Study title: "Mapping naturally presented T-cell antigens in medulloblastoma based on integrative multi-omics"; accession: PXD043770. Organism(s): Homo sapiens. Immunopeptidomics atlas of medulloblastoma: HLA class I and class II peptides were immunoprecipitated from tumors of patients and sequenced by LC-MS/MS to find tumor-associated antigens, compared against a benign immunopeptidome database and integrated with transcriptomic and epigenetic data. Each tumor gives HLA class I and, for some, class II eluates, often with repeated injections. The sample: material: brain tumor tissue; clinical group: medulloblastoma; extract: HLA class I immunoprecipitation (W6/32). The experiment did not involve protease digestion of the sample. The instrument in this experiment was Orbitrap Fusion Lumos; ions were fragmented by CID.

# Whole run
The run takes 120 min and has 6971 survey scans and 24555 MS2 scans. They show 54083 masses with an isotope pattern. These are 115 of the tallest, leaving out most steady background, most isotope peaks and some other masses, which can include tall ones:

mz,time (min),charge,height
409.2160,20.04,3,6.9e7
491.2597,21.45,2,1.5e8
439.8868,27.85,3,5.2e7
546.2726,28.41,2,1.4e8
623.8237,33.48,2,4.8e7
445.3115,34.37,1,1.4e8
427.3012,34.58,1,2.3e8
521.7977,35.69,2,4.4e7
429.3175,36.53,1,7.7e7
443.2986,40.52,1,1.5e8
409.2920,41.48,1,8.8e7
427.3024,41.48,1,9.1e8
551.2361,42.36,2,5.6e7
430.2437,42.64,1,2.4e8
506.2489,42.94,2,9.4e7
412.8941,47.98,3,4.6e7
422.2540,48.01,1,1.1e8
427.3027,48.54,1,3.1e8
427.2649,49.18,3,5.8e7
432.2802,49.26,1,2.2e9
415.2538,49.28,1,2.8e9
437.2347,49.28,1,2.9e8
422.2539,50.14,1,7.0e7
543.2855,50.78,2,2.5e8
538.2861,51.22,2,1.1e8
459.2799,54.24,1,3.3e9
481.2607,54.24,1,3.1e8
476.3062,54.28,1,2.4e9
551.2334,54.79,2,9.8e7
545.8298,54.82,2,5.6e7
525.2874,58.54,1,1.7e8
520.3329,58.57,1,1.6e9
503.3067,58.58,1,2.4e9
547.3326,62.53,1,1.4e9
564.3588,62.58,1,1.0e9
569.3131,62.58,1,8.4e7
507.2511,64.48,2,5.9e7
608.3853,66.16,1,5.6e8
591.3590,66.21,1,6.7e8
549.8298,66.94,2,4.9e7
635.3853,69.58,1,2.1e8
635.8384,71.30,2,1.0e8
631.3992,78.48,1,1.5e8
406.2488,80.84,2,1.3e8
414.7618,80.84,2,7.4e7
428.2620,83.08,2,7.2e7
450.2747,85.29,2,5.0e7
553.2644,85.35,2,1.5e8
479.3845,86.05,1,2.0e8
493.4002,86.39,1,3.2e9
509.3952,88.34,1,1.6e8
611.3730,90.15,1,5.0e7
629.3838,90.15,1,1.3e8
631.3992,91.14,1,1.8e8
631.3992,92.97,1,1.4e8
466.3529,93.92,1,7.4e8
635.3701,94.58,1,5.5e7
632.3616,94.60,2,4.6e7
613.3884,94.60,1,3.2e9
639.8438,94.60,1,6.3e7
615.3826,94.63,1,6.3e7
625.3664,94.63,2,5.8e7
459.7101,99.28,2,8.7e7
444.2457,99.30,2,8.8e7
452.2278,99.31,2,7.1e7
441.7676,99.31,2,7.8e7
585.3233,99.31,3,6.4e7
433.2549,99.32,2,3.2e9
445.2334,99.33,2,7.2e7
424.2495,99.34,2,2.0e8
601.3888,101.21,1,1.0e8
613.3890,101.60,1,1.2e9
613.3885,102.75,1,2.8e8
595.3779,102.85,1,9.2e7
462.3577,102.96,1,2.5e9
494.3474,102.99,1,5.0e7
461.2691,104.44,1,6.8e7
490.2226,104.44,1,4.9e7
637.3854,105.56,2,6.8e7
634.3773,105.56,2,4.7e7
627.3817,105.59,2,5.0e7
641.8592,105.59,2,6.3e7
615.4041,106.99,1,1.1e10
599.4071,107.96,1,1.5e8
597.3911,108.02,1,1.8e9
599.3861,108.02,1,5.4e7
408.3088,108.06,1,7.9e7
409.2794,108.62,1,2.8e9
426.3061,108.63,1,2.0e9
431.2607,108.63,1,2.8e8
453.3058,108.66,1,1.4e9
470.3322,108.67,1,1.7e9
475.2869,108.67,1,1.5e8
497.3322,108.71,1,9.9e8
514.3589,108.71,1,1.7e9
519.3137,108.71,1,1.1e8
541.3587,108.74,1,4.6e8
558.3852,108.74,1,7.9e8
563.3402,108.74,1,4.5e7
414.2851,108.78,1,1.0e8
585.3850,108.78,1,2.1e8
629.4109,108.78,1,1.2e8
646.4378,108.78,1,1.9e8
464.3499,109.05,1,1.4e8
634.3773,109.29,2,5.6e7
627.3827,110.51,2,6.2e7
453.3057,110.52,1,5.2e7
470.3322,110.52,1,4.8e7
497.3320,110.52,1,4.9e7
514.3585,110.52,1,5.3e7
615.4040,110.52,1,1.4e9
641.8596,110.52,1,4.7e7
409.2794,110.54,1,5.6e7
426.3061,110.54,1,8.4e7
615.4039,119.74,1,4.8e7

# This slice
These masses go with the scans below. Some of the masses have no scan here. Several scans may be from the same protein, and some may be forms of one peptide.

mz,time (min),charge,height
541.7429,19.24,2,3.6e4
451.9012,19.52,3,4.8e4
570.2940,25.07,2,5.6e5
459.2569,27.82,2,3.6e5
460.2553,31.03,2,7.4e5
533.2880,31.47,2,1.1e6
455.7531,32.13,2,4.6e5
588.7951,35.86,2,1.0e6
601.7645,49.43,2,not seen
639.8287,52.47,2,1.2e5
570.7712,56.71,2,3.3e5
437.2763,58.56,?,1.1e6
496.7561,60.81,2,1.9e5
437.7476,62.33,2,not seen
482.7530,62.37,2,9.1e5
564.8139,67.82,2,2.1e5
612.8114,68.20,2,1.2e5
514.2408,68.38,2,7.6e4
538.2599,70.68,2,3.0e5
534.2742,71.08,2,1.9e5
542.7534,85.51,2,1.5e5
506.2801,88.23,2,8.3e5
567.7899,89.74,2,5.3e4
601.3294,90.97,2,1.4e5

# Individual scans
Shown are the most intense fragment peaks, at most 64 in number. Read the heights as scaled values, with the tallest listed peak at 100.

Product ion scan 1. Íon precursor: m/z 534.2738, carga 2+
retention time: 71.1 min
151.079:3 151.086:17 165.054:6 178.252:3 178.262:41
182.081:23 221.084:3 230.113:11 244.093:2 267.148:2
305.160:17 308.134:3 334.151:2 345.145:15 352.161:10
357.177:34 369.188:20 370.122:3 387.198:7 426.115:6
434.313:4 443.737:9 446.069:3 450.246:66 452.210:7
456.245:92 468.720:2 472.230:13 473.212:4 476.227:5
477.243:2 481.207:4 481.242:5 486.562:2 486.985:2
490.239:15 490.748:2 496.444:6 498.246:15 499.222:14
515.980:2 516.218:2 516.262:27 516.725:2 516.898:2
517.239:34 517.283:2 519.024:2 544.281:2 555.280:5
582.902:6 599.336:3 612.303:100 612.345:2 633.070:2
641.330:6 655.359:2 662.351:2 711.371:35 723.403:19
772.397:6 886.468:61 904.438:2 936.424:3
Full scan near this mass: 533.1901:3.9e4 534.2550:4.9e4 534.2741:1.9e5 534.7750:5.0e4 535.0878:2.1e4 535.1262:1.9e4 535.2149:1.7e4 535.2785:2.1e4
Interpreted peaks: y1 (182.081), y2 (345.145), y4 (555.280), y5 (612.303), y6 (711.371), b2 (244.093), b3 (357.177), b4 (456.245), b7 (723.403), b8 (886.468)
Match: NEIVGPLYY [99%]
Protein: TBC1 domain family member 13 (TBC1D13, Q9NVG8)

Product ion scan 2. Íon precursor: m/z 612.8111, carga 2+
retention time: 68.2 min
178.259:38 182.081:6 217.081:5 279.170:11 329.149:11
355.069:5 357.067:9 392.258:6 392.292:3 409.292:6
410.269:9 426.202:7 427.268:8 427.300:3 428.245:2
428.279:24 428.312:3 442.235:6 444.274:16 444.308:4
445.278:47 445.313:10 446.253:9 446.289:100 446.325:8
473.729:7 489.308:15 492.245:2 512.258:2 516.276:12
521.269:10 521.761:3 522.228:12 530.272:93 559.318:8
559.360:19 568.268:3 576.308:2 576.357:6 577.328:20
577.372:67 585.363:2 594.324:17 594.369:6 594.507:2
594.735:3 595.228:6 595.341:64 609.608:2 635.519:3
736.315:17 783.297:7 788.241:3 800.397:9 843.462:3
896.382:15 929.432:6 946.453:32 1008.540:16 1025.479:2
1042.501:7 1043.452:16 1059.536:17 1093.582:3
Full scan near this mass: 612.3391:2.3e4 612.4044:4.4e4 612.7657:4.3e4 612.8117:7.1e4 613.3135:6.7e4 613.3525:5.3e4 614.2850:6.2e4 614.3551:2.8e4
Interpreted peaks: y2 (279.170), y3 (392.258), y4 (489.308), y8 (1008.540), b2 (217.081), b4 (492.245), b6 (736.315), b8 (946.453), b8(2+) (473.729), b9 (1059.536), b9(2+) (530.272), y7-H2O (843.462), b8-NH3 (929.432), b9-NH3 (1042.501), b9-H2O(2+) (521.269), b9-NH3(2+) (521.761)
Match: SEFKDEPLLF [99%]
Protein: Phosphatidylinositol 3,4,5-trisphosphate-dependent Rac exchanger 2 protein (PREX2, Q70Z35)

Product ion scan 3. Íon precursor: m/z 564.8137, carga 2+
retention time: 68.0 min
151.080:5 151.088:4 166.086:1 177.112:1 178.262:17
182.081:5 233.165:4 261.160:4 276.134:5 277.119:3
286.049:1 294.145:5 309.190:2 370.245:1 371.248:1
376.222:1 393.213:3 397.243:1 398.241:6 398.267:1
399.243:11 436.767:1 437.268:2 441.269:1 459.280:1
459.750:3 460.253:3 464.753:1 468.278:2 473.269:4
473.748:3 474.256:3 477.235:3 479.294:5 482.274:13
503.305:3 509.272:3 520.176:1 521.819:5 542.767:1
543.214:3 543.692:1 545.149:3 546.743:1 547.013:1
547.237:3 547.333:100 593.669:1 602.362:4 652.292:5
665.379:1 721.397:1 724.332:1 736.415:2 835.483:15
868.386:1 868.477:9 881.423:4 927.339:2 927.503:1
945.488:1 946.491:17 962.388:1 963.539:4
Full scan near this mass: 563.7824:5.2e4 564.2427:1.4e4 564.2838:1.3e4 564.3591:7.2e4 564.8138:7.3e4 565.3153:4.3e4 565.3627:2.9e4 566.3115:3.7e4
Interpreted peaks: y1 (166.086), y2 (294.145), y3 (393.213), y6 (721.397), b2 (261.160), b4 (509.272), b5 (665.379), b6 (736.415), b7 (835.483), b8 (963.539), b8(2+) (482.274), y2-H2O (276.134), y2-NH3 (277.119), b8-H2O(2+) (473.269), a2 (233.165)
Match: IFFTRAVQF [99%]
Protein: Endophilin-B2 (SH3GLB2, Q9NR46)

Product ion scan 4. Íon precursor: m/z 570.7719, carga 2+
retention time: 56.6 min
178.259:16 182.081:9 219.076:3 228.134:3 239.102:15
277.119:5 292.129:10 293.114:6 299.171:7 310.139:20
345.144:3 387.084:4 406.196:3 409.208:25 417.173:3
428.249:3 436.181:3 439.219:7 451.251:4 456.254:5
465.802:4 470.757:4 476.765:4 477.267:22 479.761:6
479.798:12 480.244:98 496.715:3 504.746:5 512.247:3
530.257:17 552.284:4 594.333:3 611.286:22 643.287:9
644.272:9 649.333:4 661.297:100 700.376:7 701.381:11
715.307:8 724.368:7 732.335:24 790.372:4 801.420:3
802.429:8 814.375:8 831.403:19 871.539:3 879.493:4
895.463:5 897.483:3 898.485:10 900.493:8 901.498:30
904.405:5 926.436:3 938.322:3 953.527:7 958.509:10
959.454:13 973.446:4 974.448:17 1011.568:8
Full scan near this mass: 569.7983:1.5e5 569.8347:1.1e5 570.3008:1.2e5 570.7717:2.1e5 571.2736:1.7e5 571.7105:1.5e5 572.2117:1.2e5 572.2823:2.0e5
Interpreted peaks: y1 (182.081), y2 (310.139), y3 (409.208), y4 (480.244), y5 (611.286), y6 (724.368), b4 (417.173), b5 (530.257), b6 (661.297), b7 (732.335), b8 (831.403), b9 (959.454), y2-H2O (292.129), y2-NH3 (293.114), b5-H2O (512.247), b6-H2O (643.287), b6-NH3 (644.272), b7-NH3 (715.307), b8-NH3 (814.375), int. VQ (228.134), int. AVQ (299.171)
Match: SNSQLMAVQY [99%]
Protein: Cyclic AMP-dependent transcription factor ATF-6 alpha (ATF6, P18850)

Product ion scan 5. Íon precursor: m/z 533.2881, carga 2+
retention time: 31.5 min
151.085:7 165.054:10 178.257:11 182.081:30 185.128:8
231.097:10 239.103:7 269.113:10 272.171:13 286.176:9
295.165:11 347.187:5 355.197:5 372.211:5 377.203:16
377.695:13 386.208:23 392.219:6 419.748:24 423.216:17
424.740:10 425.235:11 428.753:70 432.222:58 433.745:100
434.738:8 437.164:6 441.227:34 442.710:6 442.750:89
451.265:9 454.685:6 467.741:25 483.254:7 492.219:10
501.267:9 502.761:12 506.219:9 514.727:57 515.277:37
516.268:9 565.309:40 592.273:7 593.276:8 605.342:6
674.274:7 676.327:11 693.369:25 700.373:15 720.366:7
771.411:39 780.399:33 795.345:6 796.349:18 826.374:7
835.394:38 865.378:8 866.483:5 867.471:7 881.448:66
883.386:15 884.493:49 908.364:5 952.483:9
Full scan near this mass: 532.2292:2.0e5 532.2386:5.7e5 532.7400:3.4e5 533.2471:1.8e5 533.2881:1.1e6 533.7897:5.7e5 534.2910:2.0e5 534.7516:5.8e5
Interpreted peaks: y1 (182.081), y2 (295.165), y3 (451.265), y4 (565.309), y5 (693.369), y5(2+) (347.187), y6 (780.399), y7 (881.448), y7(2+) (441.227), y8 (952.483), b2 (185.128), b3 (286.176), b5 (501.267), b7 (771.411), b7(2+) (386.208), b8 (884.493), b8(2+) (442.750), y7-H2O(2+) (432.222), y8-H2O(2+) (467.741), b4-H2O (355.197), b5-H2O (483.254), b7-H2O(2+) (377.203), b7-NH3(2+) (377.695), b8-H2O (866.483), b8-NH3 (867.471), b8-H2O(2+) (433.745)
Match: IATSQNRIY [99%]
Protein: Prohibitin-2 (PHB2, Q99623)
Further peaks fit a co-eluting peptide: TEDDGRPIY, 2+, precursor 533.25. Ions: b2 (231.097), y3 (392.219), y5 (605.342), b6 (674.274), y6 (720.366), y7 (835.394)

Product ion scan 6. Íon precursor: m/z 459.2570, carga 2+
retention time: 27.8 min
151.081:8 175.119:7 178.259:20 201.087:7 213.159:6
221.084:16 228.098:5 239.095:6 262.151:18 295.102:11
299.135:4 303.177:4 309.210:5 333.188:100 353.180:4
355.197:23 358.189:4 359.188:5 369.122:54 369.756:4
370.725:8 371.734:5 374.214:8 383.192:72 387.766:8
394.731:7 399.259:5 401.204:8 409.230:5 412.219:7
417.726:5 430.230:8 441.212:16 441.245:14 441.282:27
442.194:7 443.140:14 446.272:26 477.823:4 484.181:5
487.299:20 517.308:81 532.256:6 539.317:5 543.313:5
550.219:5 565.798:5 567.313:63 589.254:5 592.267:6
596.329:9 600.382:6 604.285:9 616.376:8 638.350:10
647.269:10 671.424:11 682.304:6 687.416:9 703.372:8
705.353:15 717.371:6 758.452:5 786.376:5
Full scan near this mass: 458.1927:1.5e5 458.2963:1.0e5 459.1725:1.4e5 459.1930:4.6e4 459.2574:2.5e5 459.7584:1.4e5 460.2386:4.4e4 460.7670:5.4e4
Interpreted peaks: y1 (175.119), y2 (262.151), y3 (333.188), y4 (446.272), y5 (517.308), y6 (616.376), y7 (687.416), y8(2+) (394.731), b4 (401.204), b4-H2O (383.192), b6-H2O (567.313), b7-H2O (638.350)
Match: ETAVAIASR [99%]
Protein: Calcium-transporting ATPase type 2C member 1 (ATP2C1, P98194)

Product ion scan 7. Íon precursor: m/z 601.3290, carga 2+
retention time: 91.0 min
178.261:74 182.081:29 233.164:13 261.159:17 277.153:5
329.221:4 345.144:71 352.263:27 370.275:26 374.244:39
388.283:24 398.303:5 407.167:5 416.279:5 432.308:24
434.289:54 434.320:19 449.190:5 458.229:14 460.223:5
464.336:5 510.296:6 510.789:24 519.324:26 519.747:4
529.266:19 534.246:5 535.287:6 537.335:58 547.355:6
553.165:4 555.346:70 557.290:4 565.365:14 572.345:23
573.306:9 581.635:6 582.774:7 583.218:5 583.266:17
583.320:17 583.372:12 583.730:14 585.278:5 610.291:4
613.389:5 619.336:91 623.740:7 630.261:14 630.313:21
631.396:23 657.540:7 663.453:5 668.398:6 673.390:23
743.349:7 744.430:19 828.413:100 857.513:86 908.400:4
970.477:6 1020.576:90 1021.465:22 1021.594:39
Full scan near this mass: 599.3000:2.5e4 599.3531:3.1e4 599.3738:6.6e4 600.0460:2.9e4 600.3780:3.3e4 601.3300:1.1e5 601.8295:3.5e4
Interpreted peaks: y1 (182.081), y2 (345.144), y3 (458.229), y4 (529.266), y5 (630.313), y7 (828.413), b2 (261.159), b3 (374.244), b5 (572.345), b6 (673.390), b7 (744.430), b8 (857.513), b9 (1020.576), a2 (233.164)
Match: FLLPTTALYY [99%]
Protein: Phosphatidylinositol N-acetylglucosaminyltransferase subunit Q (PIGQ, Q9BRB3)

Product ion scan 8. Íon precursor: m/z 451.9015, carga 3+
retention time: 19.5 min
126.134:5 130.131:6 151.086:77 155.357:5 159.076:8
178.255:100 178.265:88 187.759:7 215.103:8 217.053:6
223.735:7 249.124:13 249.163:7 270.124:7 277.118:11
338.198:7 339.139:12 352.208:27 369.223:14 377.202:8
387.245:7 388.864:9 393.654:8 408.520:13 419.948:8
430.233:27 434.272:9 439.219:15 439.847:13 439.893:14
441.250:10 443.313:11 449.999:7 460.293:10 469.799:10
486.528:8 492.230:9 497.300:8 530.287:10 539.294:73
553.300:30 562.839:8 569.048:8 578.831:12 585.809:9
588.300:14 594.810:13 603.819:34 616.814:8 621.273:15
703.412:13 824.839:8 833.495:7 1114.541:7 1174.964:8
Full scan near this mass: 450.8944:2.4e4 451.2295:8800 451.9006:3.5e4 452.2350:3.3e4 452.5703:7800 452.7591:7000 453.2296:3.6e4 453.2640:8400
Interpreted peaks: y3 (377.202), y4 (492.230), y5 (621.273), y9(2+) (539.294), b2 (277.118), b9(2+) (553.300), b10(2+) (603.819), y9-H2O(2+) (530.287), b10-H2O(2+) (594.810), a2 (249.124)
Match: FEKKSLEDKTE [99%]
Protein: Prothrombin (F2, P00734)

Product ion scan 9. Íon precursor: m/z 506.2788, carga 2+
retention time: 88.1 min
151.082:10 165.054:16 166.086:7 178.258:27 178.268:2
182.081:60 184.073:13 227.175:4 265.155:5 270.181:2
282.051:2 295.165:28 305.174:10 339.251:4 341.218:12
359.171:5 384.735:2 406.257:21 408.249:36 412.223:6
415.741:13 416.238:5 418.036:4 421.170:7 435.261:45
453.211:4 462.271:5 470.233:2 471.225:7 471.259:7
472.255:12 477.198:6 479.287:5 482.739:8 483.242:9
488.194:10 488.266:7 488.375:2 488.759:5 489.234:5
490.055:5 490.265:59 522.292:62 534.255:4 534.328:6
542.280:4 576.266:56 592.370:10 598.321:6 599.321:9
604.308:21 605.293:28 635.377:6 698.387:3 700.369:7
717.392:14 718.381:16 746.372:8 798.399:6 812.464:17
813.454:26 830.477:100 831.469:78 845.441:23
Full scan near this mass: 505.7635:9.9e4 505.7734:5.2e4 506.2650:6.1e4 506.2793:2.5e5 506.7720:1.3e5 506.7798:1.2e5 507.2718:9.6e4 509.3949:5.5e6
Interpreted peaks: y1 (182.081), y2 (295.165), y3 (408.249), y4 (522.292), y5 (635.377), b5 (490.265), b6 (604.308), b7 (717.392), b8 (830.477), b4-H2O (359.171), b5-H2O (472.255), b7-NH3 (700.369), b8-H2O (812.464), b8-NH3 (813.454), a5 (462.271), int. LL (227.175), int. INL (341.218)
Match: AASFINLLY [99%]
Protein: Cytosolic purine 5'-nucleotidase (NT5C2, P49902)
Further peaks fit a co-eluting peptide: SFGELALIY, 2+, precursor 506.77. Ions: b4 (421.170), y4 (479.287), b5 (534.255), y5 (592.370), b6 (605.293), b7 (718.381)

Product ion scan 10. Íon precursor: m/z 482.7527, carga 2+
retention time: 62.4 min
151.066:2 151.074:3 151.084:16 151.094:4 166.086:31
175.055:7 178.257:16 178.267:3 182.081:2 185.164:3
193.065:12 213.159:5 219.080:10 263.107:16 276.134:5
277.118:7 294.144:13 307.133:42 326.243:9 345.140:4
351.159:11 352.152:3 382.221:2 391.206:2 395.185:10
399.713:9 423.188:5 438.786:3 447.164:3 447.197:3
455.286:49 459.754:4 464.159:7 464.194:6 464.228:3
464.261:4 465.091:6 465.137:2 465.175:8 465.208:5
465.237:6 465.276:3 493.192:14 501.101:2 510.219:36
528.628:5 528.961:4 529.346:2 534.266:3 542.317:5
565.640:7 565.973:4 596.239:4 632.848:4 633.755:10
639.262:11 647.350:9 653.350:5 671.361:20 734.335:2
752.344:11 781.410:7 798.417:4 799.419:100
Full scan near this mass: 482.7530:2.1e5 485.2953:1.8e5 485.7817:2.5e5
Interpreted peaks: y1 (166.086), y2 (294.144), y3 (423.188), y4 (510.219), y5 (639.262), y6 (752.344), b2 (213.159), b3 (326.243), b4 (455.286), b5 (542.317), b6 (671.361), b7 (799.419), y2-H2O (276.134), y2-NH3 (277.118), y4-NH3 (493.192), y6-H2O (734.335), b6-H2O (653.350), b7-H2O (781.410), a2 (185.164), int. SEQ (345.140)
Match: VLLESEQF [99%]
Protein: Signal recognition particle 14 kDa protein (SRP14, P37108)

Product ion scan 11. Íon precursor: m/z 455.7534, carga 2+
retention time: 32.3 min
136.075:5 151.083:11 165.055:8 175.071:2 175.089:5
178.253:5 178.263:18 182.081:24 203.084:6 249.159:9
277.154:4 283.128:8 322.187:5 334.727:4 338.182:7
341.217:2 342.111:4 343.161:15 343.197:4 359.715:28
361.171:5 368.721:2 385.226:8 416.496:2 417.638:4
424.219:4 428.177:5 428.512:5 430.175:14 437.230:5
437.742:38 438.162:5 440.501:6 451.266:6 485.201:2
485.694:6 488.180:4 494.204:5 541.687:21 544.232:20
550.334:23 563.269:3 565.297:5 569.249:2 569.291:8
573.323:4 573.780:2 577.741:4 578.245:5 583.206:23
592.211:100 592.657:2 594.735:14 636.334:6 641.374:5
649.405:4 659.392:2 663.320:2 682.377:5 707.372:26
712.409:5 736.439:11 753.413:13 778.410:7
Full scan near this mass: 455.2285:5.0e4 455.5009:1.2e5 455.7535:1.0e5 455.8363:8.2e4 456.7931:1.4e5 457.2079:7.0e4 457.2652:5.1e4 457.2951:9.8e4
Interpreted peaks: y1 (182.081), y2 (338.182), y3 (451.266), y4 (550.334), y5 (649.405), y6 (736.439), y6(2+) (368.721), b2 (175.071), b4 (361.171), b6 (573.323), y6-H2O(2+) (359.715), b4-H2O (343.161), imm(Y) (136.075)
Match: SSSVVLRY [99%]
Protein: Protein FAM78A (FAM78A, Q5JUQ0)
Further peaks fit a co-eluting peptide: MAAAAFAEK, 2+, precursor 455.23. Ions: b2 (203.084), y5 (565.297), y6 (636.334), y7 (707.372), y8 (778.410)

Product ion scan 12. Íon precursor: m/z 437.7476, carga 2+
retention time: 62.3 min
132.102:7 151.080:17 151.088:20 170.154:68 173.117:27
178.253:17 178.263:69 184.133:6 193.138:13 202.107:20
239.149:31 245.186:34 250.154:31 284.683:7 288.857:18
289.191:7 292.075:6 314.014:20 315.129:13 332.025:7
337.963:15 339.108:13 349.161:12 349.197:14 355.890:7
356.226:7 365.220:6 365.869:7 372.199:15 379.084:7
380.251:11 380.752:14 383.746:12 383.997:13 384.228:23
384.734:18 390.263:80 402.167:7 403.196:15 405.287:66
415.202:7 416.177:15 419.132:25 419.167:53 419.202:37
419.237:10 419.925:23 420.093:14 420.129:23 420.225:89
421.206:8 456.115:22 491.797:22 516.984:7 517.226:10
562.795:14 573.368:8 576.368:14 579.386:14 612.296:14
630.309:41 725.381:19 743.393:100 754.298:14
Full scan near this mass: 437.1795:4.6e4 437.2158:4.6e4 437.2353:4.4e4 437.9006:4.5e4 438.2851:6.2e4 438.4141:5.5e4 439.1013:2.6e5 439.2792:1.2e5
Interpreted peaks: y1 (132.102), y2 (245.186), b4 (315.129), b5 (416.177), b6 (517.226), b7 (630.309), b8 (743.393), b7-H2O (612.296), b8-H2O (725.381)
Match: GAADTTIIL [99%]
Protein: Peroxisomal multifunctional enzyme type 2 (HSD17B4, P51659)

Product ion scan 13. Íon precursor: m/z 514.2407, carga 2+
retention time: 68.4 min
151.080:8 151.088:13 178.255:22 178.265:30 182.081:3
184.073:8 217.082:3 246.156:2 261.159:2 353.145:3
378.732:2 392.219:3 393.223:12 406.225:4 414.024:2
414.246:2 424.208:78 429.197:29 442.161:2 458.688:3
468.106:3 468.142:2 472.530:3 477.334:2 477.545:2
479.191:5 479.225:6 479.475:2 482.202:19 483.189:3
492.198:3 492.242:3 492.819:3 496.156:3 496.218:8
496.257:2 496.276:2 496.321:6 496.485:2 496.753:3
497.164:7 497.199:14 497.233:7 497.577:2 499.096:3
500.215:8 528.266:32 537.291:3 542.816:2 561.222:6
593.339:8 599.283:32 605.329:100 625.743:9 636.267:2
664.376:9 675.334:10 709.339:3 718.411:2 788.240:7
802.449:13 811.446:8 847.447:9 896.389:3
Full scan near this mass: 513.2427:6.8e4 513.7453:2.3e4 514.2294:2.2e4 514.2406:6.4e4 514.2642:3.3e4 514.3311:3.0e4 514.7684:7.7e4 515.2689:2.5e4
Interpreted peaks: y1 (182.081), y3 (353.145), y4 (500.215), y5 (599.283), b4 (429.197), b5 (528.266), b6 (675.334), y4-H2O (482.202), y4-NH3 (483.189)
Match: GELEVFNGY [99%]
Protein: Inter-alpha-trypsin inhibitor heavy chain H2 (ITIH2, P19823)
Further peaks fit a co-eluting peptide: VYSAAILEY, 2+, precursor 514.77. Ions: y3 (424.208), b5 (492.242), y4 (537.291), b6 (605.329), b7 (718.411)

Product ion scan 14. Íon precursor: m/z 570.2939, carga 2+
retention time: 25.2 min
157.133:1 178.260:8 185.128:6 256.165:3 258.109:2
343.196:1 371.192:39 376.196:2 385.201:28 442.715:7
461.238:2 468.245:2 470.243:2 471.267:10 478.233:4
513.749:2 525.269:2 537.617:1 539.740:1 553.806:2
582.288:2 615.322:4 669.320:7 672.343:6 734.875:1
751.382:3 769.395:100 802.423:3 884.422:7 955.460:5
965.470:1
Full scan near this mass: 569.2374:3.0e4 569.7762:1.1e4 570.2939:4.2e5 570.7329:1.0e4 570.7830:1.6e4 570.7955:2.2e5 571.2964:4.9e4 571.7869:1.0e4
Interpreted peaks: y4 (471.267), y6 (615.322), y7 (672.343), y8 (769.395), y8(2+) (385.201), y9 (884.422), y9(2+) (442.715), y10 (955.460), y10(2+) (478.233), y11(2+) (513.749), b2 (185.128), b3 (256.165), b4 (371.192), b5 (468.245), b6 (525.269), b7 (582.288), b8 (669.320), b11 (965.470), y8-H2O (751.382), y8-H2O(2+) (376.196), a2 (157.133), a4 (343.196), int. AAD (258.109)
Match: LAADPGGSPAQR [99%]
Protein: Alpha-tubulin N-acetyltransferase 1 (ATAT1, Q5SQI0)

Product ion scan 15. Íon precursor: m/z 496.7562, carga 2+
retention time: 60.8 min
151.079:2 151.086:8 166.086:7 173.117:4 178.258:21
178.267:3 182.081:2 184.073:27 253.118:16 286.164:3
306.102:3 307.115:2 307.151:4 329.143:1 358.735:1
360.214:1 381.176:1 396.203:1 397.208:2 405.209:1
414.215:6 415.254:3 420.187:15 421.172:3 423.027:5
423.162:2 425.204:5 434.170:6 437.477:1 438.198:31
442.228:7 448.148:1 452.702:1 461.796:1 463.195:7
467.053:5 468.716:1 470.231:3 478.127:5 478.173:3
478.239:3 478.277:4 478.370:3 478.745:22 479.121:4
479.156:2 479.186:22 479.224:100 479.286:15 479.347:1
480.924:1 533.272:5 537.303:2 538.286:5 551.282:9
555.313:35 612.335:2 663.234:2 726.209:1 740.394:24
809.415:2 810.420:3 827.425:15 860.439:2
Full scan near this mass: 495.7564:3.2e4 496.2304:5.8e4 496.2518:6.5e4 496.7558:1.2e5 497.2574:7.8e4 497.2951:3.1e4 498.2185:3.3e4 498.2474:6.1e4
Interpreted peaks: y1 (166.086), y2 (253.118), y3 (381.176), y4 (438.198), y5 (551.282), b3 (329.143), b4 (442.228), b5 (555.313), b6 (612.335), b7 (740.394), b8 (827.425), y4-H2O (420.187), y4-NH3 (421.172), y5-H2O (533.272), b4-NH3 (425.204), b5-H2O (537.303), b5-NH3 (538.286), b8-H2O (809.415)
Match: QEALIGQSF [99%]
Protein: Protein DOP1B (DOP1B, Q9Y3R5)

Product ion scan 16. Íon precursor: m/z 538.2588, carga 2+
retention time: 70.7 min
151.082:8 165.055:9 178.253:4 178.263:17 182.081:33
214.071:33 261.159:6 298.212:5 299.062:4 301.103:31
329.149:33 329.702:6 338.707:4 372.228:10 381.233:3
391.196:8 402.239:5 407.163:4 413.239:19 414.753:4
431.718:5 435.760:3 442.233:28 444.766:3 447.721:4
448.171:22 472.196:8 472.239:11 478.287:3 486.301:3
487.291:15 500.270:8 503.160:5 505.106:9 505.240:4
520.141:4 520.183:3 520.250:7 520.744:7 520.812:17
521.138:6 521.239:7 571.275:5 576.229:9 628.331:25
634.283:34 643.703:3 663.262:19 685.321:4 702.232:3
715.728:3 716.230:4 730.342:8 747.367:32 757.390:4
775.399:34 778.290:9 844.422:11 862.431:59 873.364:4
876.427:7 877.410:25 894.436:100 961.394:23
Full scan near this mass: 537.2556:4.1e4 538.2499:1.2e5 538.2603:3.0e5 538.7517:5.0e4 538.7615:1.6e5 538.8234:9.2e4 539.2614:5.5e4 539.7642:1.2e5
Interpreted peaks: y1 (182.081), y2 (329.149), y3 (442.233), y4 (571.275), y6 (685.321), b3 (391.196), b5 (505.240), b6 (634.283), b7 (747.367), b8 (894.436), b7-NH3 (730.342), b8-H2O (876.427), b8-NH3 (877.410)
Match: YINGGELFY [99%]
Protein: Serine/threonine-protein kinase Sgk1 (SGK1, O00141)

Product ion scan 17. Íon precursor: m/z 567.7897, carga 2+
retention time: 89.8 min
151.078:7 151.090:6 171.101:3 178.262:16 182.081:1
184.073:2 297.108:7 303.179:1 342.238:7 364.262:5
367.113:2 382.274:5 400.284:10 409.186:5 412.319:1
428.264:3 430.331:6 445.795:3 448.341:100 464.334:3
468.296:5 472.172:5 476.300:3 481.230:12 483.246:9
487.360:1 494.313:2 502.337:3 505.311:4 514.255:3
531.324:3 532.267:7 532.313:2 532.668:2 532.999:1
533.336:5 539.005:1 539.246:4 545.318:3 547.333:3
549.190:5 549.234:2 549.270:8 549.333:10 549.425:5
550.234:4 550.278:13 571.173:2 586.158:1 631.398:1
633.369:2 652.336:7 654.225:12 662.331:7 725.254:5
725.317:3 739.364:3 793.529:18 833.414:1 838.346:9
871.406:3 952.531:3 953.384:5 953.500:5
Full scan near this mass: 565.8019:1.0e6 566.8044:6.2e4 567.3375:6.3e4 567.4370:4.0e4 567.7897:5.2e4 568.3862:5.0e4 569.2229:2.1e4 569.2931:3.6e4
Interpreted peaks: y1 (182.081), y4 (483.246), b4 (539.246), b5 (652.336), b6 (739.364), b8 (953.500)
Match: LFYDLSTLY [90%]
Protein: Toll-like receptor 2 (TLR2, O60603)

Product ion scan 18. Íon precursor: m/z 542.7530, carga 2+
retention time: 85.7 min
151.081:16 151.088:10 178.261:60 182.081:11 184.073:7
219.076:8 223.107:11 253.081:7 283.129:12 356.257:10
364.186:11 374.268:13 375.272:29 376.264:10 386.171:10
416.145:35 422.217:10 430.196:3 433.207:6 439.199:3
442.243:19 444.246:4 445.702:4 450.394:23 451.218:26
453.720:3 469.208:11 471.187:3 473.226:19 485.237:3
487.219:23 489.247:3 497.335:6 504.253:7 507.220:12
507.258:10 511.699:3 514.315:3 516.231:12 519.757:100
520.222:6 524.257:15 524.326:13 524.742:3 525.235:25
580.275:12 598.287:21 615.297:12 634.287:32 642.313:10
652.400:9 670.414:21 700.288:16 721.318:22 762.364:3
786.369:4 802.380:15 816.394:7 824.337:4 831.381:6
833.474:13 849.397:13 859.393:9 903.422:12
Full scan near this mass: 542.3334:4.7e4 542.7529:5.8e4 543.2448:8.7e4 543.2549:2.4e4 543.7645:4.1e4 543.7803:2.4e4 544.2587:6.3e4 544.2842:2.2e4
Interpreted peaks: y1 (182.081), y2 (283.129), y3 (430.196), y4 (487.219), y5 (634.287), y6 (721.318), b3 (364.186), b4 (451.218), b5 (598.287), b7 (802.380), b8 (903.422), y4-H2O (469.208), y7-H2O (816.394), b4-H2O (433.207), b5-H2O (580.275), a2 (223.107), int. SFGF (439.199)
Match: SYLSFGFTY [99%]
Protein: Zinc finger BED domain-containing protein 5 (ZBED5, Q49AG3)

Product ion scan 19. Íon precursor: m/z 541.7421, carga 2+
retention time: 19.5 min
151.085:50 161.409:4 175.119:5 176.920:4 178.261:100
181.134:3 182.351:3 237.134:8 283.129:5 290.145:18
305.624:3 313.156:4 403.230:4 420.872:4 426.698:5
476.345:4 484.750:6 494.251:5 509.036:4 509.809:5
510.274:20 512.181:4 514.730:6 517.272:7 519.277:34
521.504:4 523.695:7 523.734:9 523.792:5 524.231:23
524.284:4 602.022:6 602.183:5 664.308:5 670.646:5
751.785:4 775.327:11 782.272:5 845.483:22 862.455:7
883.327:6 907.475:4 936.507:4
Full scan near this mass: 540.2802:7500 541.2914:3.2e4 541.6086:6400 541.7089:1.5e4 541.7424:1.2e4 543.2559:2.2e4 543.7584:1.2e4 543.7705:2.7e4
Interpreted peaks: y1 (175.119), y2 (290.145), y3 (403.230), y4 (517.272), y5 (664.308), y7(2+) (426.698), b7-H2O (775.327)
Match: ETSTM(ox)NIDR [90%]
Protein: Histone-lysine N-methyltransferase EHMT2 (EHMT2, Q96KQ7)

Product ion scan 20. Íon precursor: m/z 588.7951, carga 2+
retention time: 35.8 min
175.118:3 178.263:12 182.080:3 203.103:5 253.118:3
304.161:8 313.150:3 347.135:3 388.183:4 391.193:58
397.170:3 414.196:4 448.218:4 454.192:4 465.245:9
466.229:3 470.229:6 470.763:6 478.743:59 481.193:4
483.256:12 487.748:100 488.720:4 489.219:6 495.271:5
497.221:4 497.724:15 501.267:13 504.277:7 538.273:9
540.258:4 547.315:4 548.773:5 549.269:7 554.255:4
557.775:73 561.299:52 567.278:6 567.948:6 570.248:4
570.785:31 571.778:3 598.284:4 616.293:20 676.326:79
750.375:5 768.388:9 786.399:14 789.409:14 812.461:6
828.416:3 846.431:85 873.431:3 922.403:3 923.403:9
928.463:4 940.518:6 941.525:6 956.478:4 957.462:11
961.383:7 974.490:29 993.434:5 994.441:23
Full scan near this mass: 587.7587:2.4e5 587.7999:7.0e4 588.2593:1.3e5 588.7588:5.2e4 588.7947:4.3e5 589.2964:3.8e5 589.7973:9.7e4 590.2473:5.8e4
Interpreted peaks: y1 (175.118), y2 (304.161), y3 (391.193), y4 (504.277), y5 (561.299), y6 (676.326), y7 (789.409), y8 (846.431), y9 (974.490), y9(2+) (487.748), y10(2+) (538.273), b2 (203.103), b4 (388.183), b5 (501.267), b6 (616.293), b8 (786.399), b9 (873.431), y8-H2O (828.416), y9-H2O (956.478), y9-NH3 (957.462), y9-H2O(2+) (478.743), b3-H2O (313.150), b5-H2O (483.256), b6-H2O (598.284), b8-H2O (768.388), int. QGLD (414.196)
Match: TTQGLDGLSER [99%]
Protein: Fructose-bisphosphate aldolase A (ALDOA, P04075) (or a close relative)

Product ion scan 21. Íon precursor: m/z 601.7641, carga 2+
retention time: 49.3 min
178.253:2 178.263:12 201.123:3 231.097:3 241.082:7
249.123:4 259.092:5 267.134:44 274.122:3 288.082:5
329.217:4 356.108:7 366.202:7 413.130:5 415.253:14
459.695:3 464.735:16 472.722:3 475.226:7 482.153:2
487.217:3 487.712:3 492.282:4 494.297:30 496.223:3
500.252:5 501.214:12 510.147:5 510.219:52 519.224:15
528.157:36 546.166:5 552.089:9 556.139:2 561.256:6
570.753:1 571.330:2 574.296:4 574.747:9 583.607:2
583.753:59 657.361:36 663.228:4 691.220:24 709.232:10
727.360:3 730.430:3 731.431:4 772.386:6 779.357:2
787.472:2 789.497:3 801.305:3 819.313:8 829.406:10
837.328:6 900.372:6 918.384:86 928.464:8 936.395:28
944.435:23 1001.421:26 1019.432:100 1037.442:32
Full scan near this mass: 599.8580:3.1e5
Interpreted peaks: y2 (267.134), y3 (366.202), y4 (494.297), y5 (657.361), y6 (772.386), y7 (829.406), y8 (944.435), y8(2+) (472.722), b2 (259.092), b5 (546.166), b6 (709.232), b7 (837.328), b8 (936.395), b9 (1037.442), b9(2+) (519.224), y2-H2O (249.123), b2-H2O (241.082), b3-H2O (356.108), b4-H2O (413.130), b5-H2O (528.157), b6-H2O (691.220), b7-H2O (819.313), b8-H2O (918.384), b8-H2O(2+) (459.695), b9-H2O (1019.432), b9-H2O(2+) (510.219), a2 (231.097), int. VT (201.123), int. DGD (288.082), int. KVT (329.217), int. YKVT (492.282)
Match: EEDGDYKVTF [99%]
Protein: Adhesion G protein-coupled receptor F5 (ADGRF5, Q8IZF2)

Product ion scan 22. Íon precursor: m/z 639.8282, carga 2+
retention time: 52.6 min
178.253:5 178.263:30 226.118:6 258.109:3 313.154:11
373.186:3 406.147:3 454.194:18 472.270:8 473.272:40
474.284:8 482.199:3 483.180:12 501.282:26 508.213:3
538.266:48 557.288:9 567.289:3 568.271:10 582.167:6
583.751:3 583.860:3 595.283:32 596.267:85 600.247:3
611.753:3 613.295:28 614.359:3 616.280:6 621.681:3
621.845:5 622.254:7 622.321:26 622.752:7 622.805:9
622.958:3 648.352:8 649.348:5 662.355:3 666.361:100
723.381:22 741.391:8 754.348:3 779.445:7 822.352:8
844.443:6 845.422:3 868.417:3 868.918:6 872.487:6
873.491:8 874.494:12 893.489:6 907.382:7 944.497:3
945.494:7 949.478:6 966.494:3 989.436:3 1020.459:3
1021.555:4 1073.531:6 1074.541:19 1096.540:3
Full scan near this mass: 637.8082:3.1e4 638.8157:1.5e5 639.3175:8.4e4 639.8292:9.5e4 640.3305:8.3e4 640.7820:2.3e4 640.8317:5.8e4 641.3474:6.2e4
Interpreted peaks: y2 (313.154), y4 (538.266), y5 (666.361), y6 (779.445), y7 (893.489), y8 (1021.555), b2 (258.109), b5 (613.295), b6 (741.391), b8 (966.494), b9(2+) (557.288), y9-NH3(2+) (567.289), b4-H2O (482.199), b4-NH3 (483.180), b5-H2O (595.283), b5-NH3 (596.267), b6-H2O (723.381), b8-NH3 (949.478), b9-NH3 (1096.540), int. PQ (226.118), int. PQF (373.186), int. KPQF (501.282)
Match: QEQNIKPQFF [99%]
Protein: TBC1 domain family member 13 (TBC1D13, Q9NVG8)

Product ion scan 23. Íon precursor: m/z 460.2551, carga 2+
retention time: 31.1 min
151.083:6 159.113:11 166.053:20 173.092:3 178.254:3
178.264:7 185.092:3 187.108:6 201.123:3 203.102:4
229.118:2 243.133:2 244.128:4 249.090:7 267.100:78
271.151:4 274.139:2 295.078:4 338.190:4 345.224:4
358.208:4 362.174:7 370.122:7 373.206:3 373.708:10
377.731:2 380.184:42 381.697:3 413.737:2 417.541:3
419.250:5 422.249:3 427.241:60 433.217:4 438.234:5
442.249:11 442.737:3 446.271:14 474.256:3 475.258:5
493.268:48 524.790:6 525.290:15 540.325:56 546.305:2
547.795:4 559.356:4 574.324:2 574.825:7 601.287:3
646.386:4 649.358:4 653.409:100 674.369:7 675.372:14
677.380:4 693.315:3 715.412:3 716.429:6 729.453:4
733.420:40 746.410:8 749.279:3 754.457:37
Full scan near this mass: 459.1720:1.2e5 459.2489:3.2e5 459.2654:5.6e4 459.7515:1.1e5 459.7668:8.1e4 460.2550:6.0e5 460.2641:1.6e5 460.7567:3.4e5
Interpreted peaks: y1 (166.053), y2 (267.100), y3 (380.184), y4 (493.268), y6 (649.358), b2 (271.151), b4 (427.241), b5 (540.325), b6 (653.409), b7 (754.457), b7(2+) (377.731), y2-CH4SO (203.102), y2-H2O (249.090), y3-H2O (362.174), y4-H2O (475.258), y5-H2O (574.324)
Match: NRGVIITM(ox) [99%]
Protein: V-type proton ATPase subunit e 1 (ATP6V0E1, O15342) (or a close relative)

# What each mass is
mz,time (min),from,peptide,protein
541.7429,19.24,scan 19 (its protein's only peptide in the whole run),ETSTM(ox)NIDR,EHMT2 (rests on one peptide)
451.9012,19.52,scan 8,FEKKSLEDKTE,F2
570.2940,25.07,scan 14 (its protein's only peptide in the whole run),LAADPGGSPAQR,ATAT1 (rests on one peptide)
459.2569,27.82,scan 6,ETAVAIASR,ATP2C1
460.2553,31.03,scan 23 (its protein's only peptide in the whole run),NRGVIITM(ox),ATP6V0E1 (or a close relative) (rests on one peptide)
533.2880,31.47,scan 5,IATSQNRIY,PHB2
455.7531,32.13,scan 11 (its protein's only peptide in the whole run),SSSVVLRY,FAM78A (rests on one peptide)
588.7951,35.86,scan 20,TTQGLDGLSER,ALDOA (or a close relative)
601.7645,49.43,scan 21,EEDGDYKVTF,ADGRF5
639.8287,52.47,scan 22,QEQNIKPQFF,TBC1D13
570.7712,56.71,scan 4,SNSQLMAVQY,ATF6
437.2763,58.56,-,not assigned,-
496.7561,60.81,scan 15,QEALIGQSF,DOP1B
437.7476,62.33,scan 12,GAADTTIIL,HSD17B4
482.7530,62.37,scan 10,VLLESEQF,SRP14
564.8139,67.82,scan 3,IFFTRAVQF,SH3GLB2
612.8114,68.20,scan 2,SEFKDEPLLF,PREX2
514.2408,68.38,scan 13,GELEVFNGY,ITIH2
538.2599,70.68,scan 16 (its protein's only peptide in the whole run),YINGGELFY,SGK1 (rests on one peptide)
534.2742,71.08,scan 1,NEIVGPLYY,TBC1D13
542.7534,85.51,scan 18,SYLSFGFTY,ZBED5
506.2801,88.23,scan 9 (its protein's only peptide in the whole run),AASFINLLY,NT5C2 (rests on one peptide)
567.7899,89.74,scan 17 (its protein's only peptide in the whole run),LFYDLSTLY,TLR2 (rests on one peptide)
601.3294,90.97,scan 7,FLLPTTALYY,PIGQ

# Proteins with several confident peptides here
- Scans 1 and 22: 2 peptides of TBC1 domain family member 13 (TBC1D13, Q9NVG8). These scans cover residues 232-240 and 307-316 of its 400 residues.